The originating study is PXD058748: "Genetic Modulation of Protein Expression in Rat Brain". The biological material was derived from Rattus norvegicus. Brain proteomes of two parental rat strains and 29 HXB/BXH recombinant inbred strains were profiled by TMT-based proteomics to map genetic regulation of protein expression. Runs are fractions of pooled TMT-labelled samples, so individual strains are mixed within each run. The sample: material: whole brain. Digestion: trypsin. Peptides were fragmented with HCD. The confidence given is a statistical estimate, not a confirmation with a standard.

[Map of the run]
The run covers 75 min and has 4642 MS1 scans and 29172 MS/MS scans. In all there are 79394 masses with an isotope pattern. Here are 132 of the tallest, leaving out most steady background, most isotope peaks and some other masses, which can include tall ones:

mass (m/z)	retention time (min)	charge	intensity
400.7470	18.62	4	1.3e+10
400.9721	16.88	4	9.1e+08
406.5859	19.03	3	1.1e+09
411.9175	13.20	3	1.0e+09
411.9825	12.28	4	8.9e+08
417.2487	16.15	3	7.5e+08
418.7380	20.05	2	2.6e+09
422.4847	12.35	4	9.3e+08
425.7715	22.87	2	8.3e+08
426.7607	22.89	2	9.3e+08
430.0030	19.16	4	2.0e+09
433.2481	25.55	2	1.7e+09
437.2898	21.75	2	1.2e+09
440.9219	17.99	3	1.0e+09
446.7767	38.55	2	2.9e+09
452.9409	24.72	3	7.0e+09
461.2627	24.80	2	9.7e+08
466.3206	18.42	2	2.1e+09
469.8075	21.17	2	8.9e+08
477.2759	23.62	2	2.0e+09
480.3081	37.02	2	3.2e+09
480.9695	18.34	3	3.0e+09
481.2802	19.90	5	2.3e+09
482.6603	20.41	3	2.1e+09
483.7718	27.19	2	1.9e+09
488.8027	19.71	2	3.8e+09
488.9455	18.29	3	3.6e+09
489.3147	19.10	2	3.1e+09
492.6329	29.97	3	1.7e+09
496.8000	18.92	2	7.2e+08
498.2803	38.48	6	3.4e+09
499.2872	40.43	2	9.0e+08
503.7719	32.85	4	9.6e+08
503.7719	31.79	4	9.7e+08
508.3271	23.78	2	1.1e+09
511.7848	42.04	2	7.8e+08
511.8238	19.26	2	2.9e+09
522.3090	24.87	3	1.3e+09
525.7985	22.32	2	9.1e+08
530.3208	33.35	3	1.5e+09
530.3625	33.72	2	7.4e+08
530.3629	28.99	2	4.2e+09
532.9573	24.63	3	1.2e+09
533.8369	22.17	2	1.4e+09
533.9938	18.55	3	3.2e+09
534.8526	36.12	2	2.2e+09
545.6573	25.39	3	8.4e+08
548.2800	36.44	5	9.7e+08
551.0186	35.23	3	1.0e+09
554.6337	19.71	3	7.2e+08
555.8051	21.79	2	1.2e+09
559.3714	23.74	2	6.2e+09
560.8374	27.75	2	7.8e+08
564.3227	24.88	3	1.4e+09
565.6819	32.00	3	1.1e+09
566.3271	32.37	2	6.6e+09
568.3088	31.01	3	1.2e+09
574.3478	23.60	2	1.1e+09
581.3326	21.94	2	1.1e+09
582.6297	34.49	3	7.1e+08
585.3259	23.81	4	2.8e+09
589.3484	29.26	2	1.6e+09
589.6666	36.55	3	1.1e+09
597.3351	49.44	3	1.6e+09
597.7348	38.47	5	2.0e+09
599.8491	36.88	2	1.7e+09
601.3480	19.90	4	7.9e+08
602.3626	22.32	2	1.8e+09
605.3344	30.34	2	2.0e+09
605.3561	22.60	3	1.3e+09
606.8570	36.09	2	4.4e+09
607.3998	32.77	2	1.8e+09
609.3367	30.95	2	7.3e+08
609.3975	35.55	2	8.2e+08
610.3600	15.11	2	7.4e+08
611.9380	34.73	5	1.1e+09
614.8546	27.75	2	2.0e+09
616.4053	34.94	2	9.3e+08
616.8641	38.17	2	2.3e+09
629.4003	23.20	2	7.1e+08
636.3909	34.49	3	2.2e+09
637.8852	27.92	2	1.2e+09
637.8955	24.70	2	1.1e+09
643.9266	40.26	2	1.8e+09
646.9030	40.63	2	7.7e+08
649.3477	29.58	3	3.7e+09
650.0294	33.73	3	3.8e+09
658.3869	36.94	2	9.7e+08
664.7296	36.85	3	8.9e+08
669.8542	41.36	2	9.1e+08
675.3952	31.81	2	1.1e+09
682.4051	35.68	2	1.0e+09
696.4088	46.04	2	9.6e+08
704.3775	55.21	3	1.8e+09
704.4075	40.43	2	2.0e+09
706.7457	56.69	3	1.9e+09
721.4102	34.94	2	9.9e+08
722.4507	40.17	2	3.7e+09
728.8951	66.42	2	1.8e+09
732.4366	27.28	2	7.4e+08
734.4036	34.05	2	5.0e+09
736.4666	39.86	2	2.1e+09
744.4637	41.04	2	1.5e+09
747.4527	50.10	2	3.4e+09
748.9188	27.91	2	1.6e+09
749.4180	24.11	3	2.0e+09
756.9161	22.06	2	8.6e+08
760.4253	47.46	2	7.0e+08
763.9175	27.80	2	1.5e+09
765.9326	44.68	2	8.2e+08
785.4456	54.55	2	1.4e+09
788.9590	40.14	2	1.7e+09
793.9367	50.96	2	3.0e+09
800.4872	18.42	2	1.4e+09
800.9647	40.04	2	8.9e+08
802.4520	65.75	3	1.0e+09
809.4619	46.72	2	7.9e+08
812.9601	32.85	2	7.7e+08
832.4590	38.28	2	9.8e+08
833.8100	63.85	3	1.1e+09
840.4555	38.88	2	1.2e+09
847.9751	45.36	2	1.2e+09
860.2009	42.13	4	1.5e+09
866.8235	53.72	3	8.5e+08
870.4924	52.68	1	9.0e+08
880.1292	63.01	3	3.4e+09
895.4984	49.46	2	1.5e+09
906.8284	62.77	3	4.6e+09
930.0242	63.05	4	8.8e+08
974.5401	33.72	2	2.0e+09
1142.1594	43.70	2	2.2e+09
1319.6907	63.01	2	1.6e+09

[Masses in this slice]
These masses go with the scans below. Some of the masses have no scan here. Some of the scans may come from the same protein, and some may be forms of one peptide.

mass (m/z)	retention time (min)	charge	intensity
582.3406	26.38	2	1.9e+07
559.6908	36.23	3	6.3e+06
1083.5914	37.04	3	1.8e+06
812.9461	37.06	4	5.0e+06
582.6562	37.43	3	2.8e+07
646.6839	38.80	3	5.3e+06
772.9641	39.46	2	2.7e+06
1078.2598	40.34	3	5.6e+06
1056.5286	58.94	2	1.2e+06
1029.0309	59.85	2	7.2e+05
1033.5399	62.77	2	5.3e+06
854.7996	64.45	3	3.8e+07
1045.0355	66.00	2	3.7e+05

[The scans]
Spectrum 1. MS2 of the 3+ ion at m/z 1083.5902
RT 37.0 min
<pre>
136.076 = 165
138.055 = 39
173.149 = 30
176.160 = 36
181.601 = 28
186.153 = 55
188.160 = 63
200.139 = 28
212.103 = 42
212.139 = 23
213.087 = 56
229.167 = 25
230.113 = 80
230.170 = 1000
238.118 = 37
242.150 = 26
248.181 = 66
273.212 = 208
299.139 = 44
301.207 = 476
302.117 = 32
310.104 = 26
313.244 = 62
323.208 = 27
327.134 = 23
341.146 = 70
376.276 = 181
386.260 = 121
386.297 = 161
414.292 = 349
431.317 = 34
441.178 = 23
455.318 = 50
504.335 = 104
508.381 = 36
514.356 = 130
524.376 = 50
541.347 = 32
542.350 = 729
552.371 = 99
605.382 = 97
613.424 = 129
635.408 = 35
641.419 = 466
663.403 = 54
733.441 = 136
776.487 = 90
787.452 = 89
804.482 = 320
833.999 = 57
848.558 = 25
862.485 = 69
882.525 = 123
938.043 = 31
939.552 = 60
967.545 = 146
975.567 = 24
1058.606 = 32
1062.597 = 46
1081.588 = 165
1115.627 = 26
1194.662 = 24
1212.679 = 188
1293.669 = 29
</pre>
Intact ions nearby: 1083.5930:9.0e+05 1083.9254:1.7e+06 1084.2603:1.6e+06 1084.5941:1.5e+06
Peak identities:
376.276 → y1
504.335 → y2
605.382 → y3
733.441 → y5
862.485 → y6
975.567 → y7
301.207 → b1
414.292 → b2
542.350 → b3
641.419 → b4
804.482 → b5
967.545 → b6
1081.588 → b7
1293.669 → b9
1058.606 → y8-CH4SO
1115.627 → y9-CH4SO
1212.679 → y10-CH4SO
787.452 → b5-NH3
273.212 → a1
386.297 → a2
514.356 → a3
613.424 → a4
776.487 → a5
939.552 → a6
212.103 → internal NP
213.087 → internal PD
230.113 → internal TQ
242.150 → internal IQ
299.139 → internal YY-CO
302.117 → internal PGM(ox)
327.134 → internal YY
341.146 → internal PDQ
441.178 → internal YYN
455.318 → internal PK(tmt)
552.371 → internal PPK(tmt)
136.076 → Imm-Y
230.170 → tag ion
Top candidate: (tmt)-AIQVYYNPDQPPK(tmt)PGM(ox)IEGATQK(tmt)
Confidence: firm
Source protein: Fibrinogen gamma chain (Fgg, P02680)

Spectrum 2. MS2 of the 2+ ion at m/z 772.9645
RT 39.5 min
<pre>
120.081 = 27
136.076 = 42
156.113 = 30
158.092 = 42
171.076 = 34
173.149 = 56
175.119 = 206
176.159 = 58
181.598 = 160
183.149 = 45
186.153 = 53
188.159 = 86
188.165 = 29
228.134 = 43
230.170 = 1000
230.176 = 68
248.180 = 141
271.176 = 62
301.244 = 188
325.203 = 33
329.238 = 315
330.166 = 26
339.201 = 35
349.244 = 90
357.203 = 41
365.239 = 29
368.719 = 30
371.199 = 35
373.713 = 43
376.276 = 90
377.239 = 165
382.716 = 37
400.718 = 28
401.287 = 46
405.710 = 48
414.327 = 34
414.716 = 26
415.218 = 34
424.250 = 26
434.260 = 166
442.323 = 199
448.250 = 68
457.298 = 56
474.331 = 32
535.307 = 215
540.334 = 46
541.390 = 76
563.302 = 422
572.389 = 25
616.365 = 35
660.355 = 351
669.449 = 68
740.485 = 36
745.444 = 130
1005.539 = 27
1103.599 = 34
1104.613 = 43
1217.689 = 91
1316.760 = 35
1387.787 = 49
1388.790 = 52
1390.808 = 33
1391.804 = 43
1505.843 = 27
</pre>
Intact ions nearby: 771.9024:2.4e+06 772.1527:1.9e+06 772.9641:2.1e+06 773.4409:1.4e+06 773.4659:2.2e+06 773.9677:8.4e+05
Peak identities:
175.119 → y1
401.287 → y3
1103.599 → y10
329.238 → b1
442.323 → b2
541.390 → b3
669.449 → b4
740.485 → b5
158.092 → y1-NH3
271.176 → y2-NH3
301.244 → a1
414.327 → a2
330.166 → internal SEL
230.170 → tag ion
Top candidate: (tmt)-VIVQASTSELLR
Confidence: firm
Source protein: Cyclin-dependent kinase 5 activator 1 (Cdk5r1, P61810)

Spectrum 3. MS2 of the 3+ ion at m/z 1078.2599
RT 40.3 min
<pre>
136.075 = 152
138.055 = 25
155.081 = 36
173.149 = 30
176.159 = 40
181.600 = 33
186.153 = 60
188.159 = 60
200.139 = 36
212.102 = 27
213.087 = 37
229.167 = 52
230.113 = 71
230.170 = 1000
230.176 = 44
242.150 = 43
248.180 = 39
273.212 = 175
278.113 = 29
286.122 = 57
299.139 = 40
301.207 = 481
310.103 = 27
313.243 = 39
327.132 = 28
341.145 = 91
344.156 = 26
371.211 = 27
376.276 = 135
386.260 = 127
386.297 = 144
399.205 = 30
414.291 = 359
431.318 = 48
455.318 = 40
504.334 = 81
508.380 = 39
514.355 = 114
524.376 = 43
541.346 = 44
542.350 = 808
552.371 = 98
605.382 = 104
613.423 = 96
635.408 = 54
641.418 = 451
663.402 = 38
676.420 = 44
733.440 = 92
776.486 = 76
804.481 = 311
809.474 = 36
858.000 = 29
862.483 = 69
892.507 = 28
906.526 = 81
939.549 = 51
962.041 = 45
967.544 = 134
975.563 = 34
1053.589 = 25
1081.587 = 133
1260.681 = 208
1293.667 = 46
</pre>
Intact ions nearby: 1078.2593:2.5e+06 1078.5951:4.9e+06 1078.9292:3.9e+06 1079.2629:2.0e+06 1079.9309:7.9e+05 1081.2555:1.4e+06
Relative to scan 1, this peptide measures about 15.99 Da lighter. Recurring here: scan 1's b7, b9, y1, y2, y3, y5, y6 and y7.
Peak identities:
376.276 → y1
504.334 → y2
605.382 → y3
676.420 → y4
733.440 → y5
862.483 → y6
975.563 → y7
1260.681 → y10
809.474 → y11 2+
858.000 → y12 2+
906.526 → y13 2+
301.207 → b1
414.291 → b2
542.350 → b3
641.418 → b4
804.481 → b5
967.544 → b6
1081.587 → b7
1293.667 → b9
962.041 → y14-NH3 2+
273.212 → a1
386.297 → a2
514.355 → a3
613.423 → a4
776.486 → a5
939.549 → a6
1053.589 → a7
155.081 → internal PG
212.102 → internal NP
213.087 → internal PD
230.113 → internal TQ
242.150 → internal IQ
278.113 → internal YN
286.122 → internal PGM
299.139 → internal YY-CO
327.132 → internal YY
341.145 → internal PDQ
399.205 → internal PGMI
455.318 → internal PK(tmt)
552.371 → internal PPK(tmt)
892.507 → internal PDQPPK(tmt)
136.075 → Imm-Y
230.170 → tag ion
Top candidate: (tmt)-AIQVYYNPDQPPK(tmt)PGMIEGATQK(tmt)
Confidence: firm
Source protein: Fibrinogen gamma chain (Fgg, P02680)

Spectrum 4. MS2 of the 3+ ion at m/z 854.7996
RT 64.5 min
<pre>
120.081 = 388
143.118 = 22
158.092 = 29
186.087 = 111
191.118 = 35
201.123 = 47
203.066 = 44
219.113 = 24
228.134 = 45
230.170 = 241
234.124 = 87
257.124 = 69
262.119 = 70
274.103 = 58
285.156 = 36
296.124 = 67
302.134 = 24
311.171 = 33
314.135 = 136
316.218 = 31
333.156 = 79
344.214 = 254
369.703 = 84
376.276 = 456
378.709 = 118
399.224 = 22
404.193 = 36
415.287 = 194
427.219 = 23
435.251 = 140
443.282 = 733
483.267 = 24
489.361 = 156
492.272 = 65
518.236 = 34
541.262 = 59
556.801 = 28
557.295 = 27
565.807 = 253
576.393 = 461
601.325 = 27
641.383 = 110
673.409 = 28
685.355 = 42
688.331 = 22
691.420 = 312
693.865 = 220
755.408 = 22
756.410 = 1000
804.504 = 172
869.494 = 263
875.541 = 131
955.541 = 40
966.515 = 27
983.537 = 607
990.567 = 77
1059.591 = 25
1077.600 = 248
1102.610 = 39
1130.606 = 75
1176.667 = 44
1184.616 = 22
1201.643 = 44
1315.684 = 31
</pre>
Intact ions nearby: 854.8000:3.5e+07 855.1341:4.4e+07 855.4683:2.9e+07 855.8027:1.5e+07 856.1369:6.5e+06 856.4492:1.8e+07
Peak identities:
376.276 → y1
489.361 → y2
576.393 → y3
691.420 → y4
804.504 → y5
875.541 → y6
990.567 → y7
1077.600 → y8
1176.667 → y9
344.214 → b1
443.282 → b2
641.383 → b4
756.410 → b5
869.494 → b6
983.537 → b7
1130.606 → b8
1201.643 → b9
1315.684 → b10
673.409 → y4-H2O
1059.591 → y8-H2O
966.515 → b7-NH3
1184.616 → b9-NH3
316.218 → a1
415.287 → a2
955.541 → a7
1102.610 → a8
158.092 → internal AN-CO
186.087 → internal AN
191.118 → internal FA-CO
201.123 → internal SL
203.066 → internal SD
219.113 → internal FA
228.134 → internal IN
234.124 → internal NF-CO
257.124 → internal ANA
262.119 → internal NF
274.103 → internal SDA
285.156 → internal NAV
296.124 → internal PTD-H2O
302.134 → internal VSD
314.135 → internal PTD
333.156 → internal NFA
404.193 → internal FANA
427.219 → internal PTDI
541.262 → internal PTDIN
688.331 → internal PTDINF
120.081 → Imm-F
230.170 → tag ion
Top candidate: (tmt)-NVPTDINFANAVSDALDSLK(tmt)
Confidence: firm
Source protein: Glycerophosphocholine cholinephosphodiesterase ENPP6 (Enpp6, B0BND0)

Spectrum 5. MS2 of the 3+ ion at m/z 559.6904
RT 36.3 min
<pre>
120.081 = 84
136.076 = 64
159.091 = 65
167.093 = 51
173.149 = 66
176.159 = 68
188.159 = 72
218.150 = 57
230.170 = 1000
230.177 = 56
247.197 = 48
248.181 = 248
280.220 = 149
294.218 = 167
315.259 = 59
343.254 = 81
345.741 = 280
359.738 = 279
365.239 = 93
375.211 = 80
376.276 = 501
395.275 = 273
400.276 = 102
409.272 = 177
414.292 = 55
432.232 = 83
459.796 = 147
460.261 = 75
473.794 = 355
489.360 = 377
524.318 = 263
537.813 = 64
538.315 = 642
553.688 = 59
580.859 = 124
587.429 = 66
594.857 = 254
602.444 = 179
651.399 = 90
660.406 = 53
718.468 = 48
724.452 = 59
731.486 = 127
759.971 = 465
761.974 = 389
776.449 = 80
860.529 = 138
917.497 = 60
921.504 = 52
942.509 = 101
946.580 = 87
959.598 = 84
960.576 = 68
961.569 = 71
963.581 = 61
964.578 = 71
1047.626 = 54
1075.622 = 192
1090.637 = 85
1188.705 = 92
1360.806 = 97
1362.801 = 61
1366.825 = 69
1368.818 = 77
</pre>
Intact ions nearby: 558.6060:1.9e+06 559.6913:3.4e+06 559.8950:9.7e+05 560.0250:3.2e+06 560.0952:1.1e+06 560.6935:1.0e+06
Peak identities:
376.276 → y1
489.360 → y2
602.444 → y3
731.486 → y4
860.529 → y5
959.598 → y6
1090.637 → y7
587.429 → b1
294.218 → b1 2+
718.468 → b2
359.738 → b2 2+
409.272 → b3 2+
946.580 → b4
473.794 → b4 2+
1075.622 → b5
538.315 → b5 2+
1188.705 → b6
594.857 → b6 2+
651.399 → b7 2+
1047.626 → a5
553.688 → parent-H2O 3+
230.170 → tag ion
Top candidate: (tmt)-K(tmt)MVEEILK(tmt)
Confidence: firm
Source protein: Fibrinogen gamma chain (Fgg, P02680)

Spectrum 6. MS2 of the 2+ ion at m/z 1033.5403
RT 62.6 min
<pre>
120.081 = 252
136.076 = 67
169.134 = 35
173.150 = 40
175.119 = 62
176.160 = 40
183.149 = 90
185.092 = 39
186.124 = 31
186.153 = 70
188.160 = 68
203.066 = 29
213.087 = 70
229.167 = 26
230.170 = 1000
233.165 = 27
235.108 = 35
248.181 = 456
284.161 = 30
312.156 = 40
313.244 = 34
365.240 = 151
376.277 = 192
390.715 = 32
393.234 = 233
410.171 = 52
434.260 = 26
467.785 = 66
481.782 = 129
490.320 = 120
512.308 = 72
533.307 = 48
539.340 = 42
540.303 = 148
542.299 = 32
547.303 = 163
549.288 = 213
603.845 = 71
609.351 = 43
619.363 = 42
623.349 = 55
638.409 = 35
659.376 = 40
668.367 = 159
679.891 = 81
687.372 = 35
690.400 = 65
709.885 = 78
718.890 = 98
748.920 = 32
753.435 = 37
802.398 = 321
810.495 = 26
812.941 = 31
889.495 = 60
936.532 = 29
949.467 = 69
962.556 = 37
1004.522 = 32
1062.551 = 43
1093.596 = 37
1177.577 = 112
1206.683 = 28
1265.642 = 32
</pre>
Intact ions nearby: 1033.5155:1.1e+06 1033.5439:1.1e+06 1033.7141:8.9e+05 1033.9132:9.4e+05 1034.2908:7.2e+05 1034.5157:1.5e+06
Peak identities:
376.277 → y1
490.320 → y2
619.363 → y3
690.400 → y4
889.495 → y6
1004.522 → y7
393.234 → b1
540.303 → b2
687.372 → b3
802.398 → b4
949.467 → b5
1062.551 → b6
1177.577 → b7
365.240 → a1
512.308 → a2
659.376 → a3
410.171 → internal FFD
120.081 → Imm-F
136.076 → Imm-Y
230.170 → tag ion
Top candidate: (tmt)-YFFDFLDAQAENK(tmt)
Confidence: firm
Source protein: Plexin C1 (Plxnc1, A0A8I5ZKT8)

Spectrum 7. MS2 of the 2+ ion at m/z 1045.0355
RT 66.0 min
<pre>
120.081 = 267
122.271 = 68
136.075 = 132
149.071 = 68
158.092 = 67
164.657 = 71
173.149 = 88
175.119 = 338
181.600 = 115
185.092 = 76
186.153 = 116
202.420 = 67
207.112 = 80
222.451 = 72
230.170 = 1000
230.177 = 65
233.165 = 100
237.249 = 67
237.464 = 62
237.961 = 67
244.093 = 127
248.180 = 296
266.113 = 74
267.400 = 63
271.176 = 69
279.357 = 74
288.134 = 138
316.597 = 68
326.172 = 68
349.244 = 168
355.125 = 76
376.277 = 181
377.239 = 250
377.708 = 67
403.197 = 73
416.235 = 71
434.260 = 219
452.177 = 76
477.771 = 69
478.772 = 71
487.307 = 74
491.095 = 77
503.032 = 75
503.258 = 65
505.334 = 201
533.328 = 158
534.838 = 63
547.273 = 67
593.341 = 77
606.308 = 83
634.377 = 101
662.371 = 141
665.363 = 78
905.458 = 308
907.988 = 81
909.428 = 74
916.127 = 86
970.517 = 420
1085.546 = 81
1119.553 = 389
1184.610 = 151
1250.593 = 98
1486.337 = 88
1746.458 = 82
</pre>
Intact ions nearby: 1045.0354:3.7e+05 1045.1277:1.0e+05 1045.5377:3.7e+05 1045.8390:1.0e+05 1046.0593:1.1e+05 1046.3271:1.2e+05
Peak identities:
175.119 → y1
593.341 → y5
970.517 → y8
1085.546 → y9
1184.610 → y10
377.239 → b1
434.260 → b2
533.328 → b3
662.371 → b4
905.458 → b6
1119.553 → b8
1250.593 → b9
158.092 → y1-NH3
271.176 → y2-NH3
349.244 → a1
505.334 → a3
634.377 → a4
244.093 → internal QD
120.081 → Imm-F
230.170 → tag ion
Top candidate: (tmt)-FGVEQDVDMVFASFIR
Confidence: firm
Source protein: Pyruvate kinase PKM (Pkm, P11980)

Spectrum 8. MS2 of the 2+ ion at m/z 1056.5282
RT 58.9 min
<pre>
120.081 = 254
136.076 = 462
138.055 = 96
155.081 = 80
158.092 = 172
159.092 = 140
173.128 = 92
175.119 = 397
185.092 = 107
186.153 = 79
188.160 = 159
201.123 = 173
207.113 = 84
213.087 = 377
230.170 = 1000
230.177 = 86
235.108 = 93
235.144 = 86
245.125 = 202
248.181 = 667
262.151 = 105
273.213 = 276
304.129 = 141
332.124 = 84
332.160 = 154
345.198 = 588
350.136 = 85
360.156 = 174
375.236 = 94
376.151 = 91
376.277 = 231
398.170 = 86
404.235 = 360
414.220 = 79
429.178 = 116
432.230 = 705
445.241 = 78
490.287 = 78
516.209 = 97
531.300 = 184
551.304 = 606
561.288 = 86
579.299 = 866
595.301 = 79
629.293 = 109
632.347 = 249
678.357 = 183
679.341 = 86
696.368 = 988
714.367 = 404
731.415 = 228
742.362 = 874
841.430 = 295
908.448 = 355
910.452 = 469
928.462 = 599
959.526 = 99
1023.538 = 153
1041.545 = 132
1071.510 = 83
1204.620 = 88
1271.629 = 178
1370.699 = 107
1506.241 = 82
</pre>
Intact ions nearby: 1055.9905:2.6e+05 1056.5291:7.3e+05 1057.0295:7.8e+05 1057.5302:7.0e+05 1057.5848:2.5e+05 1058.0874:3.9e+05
Peak identities:
175.119 → y1
262.151 → y2
375.236 → y3
696.368 → y6
908.448 → y8
1071.510 → y9
1271.629 → y11
1370.699 → y12
345.198 → b1
432.230 → b2
579.299 → b3
742.362 → b4
841.430 → b5
928.462 → b6
1041.545 → b7
1204.620 → b8
158.092 → y1-NH3
245.125 → y2-NH3
445.241 → y4-NH3
678.357 → y6-H2O
679.341 → y6-NH3
414.220 → b2-H2O
561.288 → b3-H2O
910.452 → b6-H2O
1023.538 → b7-H2O
404.235 → a2
551.304 → a3
714.367 → a4
173.128 → internal SL-CO
185.092 → internal PD-CO
201.123 → internal SL
207.113 → internal SF-CO
213.087 → internal PD
235.108 → internal SF
332.124 → internal DFS-H2O
350.136 → internal DFS
360.156 → internal PDF
376.151 → internal YPD
398.170 → internal SFY
120.081 → Imm-F
136.076 → Imm-Y
230.170 → tag ion
Top candidate: (tmt)-DSFYVSLYPDFSSLSR
Confidence: firm
Source protein: Glutamate receptor ionotropic, kainate 2 (Grik2, P42260)

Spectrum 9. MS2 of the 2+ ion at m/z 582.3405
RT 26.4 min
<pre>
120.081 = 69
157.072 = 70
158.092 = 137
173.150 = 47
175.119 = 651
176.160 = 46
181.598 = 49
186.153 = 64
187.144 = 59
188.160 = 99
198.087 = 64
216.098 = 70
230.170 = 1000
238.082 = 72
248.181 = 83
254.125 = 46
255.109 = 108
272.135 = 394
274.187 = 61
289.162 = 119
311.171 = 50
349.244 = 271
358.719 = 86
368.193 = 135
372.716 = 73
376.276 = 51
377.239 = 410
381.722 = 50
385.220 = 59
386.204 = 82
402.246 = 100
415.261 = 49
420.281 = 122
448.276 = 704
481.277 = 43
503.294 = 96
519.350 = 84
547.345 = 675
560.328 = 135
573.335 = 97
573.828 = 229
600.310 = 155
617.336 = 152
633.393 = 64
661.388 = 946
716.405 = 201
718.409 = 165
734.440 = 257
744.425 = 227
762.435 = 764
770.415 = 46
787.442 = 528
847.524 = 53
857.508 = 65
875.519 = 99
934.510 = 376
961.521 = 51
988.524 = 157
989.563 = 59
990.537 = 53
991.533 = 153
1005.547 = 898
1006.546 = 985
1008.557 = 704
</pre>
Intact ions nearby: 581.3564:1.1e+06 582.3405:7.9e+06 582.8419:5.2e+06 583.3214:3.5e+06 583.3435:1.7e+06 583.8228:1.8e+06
Peak identities:
175.119 → y1
289.162 → y2
402.246 → y3
503.294 → y4
617.336 → y5
716.405 → y6
787.442 → y7
377.239 → b1
448.276 → b2
547.345 → b3
661.388 → b4
762.435 → b5
875.519 → b6
989.563 → b7
158.092 → y1-NH3
272.135 → y2-NH3
385.220 → y3-NH3
600.310 → y5-NH3
770.415 → y7-NH3
744.425 → b5-H2O
857.508 → b6-H2O
349.244 → a1
420.281 → a2
519.350 → a3
633.393 → a4
734.440 → a5
847.524 → a6
573.335 → parent-H2O 2+
573.828 → parent-NH3 2+
198.087 → internal NT-H2O
216.098 → internal NT
386.204 → internal AVNT
120.081 → Imm-F
230.170 → tag ion
Top candidate: (tmt)-FAVNTINR
Confidence: firm
Source protein: Glutamate receptor ionotropic, kainate 2 (Grik2, P42260)

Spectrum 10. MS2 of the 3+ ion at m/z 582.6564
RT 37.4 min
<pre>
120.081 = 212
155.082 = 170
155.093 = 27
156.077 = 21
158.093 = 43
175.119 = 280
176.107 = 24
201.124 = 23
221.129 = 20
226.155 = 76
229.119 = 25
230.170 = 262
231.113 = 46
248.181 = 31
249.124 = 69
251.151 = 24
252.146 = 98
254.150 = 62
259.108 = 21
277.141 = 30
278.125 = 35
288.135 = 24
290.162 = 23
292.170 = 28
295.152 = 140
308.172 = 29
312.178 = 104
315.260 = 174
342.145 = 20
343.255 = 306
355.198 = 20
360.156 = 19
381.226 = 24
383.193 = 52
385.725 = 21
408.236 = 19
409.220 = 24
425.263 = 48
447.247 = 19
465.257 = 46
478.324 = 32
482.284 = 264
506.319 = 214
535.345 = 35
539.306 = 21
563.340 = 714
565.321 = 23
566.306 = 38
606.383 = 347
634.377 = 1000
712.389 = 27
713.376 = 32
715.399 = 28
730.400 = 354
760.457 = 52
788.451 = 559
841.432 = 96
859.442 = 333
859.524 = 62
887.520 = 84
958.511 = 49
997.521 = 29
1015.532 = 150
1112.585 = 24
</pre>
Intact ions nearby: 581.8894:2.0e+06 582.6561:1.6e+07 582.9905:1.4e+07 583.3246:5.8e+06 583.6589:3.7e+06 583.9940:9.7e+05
Peak identities:
175.119 → y1
312.178 → y2
425.263 → y3
482.284 → y4
292.170 → y5 2+
730.400 → y6
859.442 → y7
958.511 → y8
1015.532 → y9
1112.585 → y10
343.255 → b1
506.319 → b2
563.340 → b3
634.377 → b4
788.451 → b6
887.520 → b7
158.093 → y1-NH3
295.152 → y2-NH3
408.236 → y3-NH3
465.257 → y4-NH3
565.321 → y5-H2O
566.306 → y5-NH3
712.389 → y6-H2O
713.376 → y6-NH3
841.432 → y7-H2O
997.521 → y9-H2O
315.260 → a1
478.324 → a2
535.345 → a3
606.383 → a4
760.457 → a6
859.524 → a7
155.082 → internal PG
201.124 → internal VE-CO
221.129 → internal FT-CO
229.119 → internal VE
231.113 → internal FT-H2O
249.124 → internal FT
251.151 → internal LH
254.150 → internal PGV
308.172 → internal GLH
383.193 → internal PGVE
409.220 → internal TGLH
120.081 → Imm-F
230.170 → tag ion
Top candidate: (tmt)-IYGAPGVEFTGLHR
Confidence: firm
Source protein: Lethal(2) giant larvae protein homolog 1 (Llgl1, Q8K4K5)

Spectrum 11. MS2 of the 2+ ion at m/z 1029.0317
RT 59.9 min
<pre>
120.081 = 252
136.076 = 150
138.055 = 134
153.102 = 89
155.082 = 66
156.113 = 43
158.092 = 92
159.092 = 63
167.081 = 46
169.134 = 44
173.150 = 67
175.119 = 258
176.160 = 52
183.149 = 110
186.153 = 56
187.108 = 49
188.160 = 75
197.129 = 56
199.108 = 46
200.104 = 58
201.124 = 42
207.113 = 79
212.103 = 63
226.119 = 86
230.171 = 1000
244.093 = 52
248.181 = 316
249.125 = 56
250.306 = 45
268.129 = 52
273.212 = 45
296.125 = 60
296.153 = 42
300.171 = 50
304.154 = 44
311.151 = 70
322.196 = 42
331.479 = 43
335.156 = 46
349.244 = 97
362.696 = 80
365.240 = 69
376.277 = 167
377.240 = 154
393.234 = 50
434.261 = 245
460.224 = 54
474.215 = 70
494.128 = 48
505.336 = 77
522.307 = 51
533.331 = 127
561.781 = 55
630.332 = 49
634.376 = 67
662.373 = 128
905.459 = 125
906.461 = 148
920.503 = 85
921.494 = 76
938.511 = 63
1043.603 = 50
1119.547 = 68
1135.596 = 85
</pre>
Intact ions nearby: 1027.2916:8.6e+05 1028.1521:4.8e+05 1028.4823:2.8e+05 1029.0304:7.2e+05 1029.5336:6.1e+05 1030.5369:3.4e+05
Peak identities:
175.119 → y1
938.511 → y8
377.240 → b1
434.261 → b2
533.331 → b3
662.373 → b4
905.459 → b6
1119.547 → b8
158.092 → y1-NH3
920.503 → y8-H2O
921.494 → y8-NH3
349.244 → a1
505.336 → a3
634.376 → a4
120.081 → Imm-F
230.171 → tag ion
Top candidate: (tmt)-FGVEQDVDM(ox)VFASVIR
Confidence: fair
Source protein: a variant or close relative of Pyruvate kinase PKM (Pkm, P11980), if the peptide is right

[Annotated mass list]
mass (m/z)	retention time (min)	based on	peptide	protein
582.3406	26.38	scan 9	(tmt)-FAVNTINR	Grik2
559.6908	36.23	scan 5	(tmt)-K(tmt)MVEEILK(tmt)	Fgg
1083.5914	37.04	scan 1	(tmt)-AIQVYYNPDQPPK(tmt)PGM(ox)IEGATQK(tmt)	Fgg
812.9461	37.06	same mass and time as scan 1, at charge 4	(tmt)-AIQVYYNPDQPPK(tmt)PGM(ox)IEGATQK(tmt)	Fgg
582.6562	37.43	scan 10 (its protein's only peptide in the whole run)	(tmt)-IYGAPGVEFTGLHR	Llgl1 (rests on one peptide)
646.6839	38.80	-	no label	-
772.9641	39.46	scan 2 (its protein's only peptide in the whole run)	(tmt)-VIVQASTSELLR	Cdk5r1 (rests on one peptide)
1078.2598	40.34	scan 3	(tmt)-AIQVYYNPDQPPK(tmt)PGMIEGATQK(tmt)	Fgg
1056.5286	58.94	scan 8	(tmt)-DSFYVSLYPDFSSLSR	Grik2
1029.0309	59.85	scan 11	(tmt)-FGVEQDVDM(ox)VFASVIR (uncertain)	a variant or close relative of Pkm, if the peptide is right
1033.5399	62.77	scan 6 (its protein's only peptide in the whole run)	(tmt)-YFFDFLDAQAENK(tmt)	Plxnc1 (rests on one peptide)
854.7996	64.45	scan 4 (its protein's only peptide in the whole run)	(tmt)-NVPTDINFANAVSDALDSLK(tmt)	Enpp6 (rests on one peptide)
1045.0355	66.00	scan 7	(tmt)-FGVEQDVDMVFASFIR	Pkm

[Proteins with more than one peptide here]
- Scans 1, 3 and 5: 2 peptides of Fibrinogen gamma chain (Fgg, P02680). These scans cover residues 89-111 and 114-121 of its 445 residues.
- Scans 8 and 9: 2 peptides of Glutamate receptor ionotropic, kainate 2 (Grik2, P42260). These scans cover residues 59-66 and 143-158 of its 908 residues.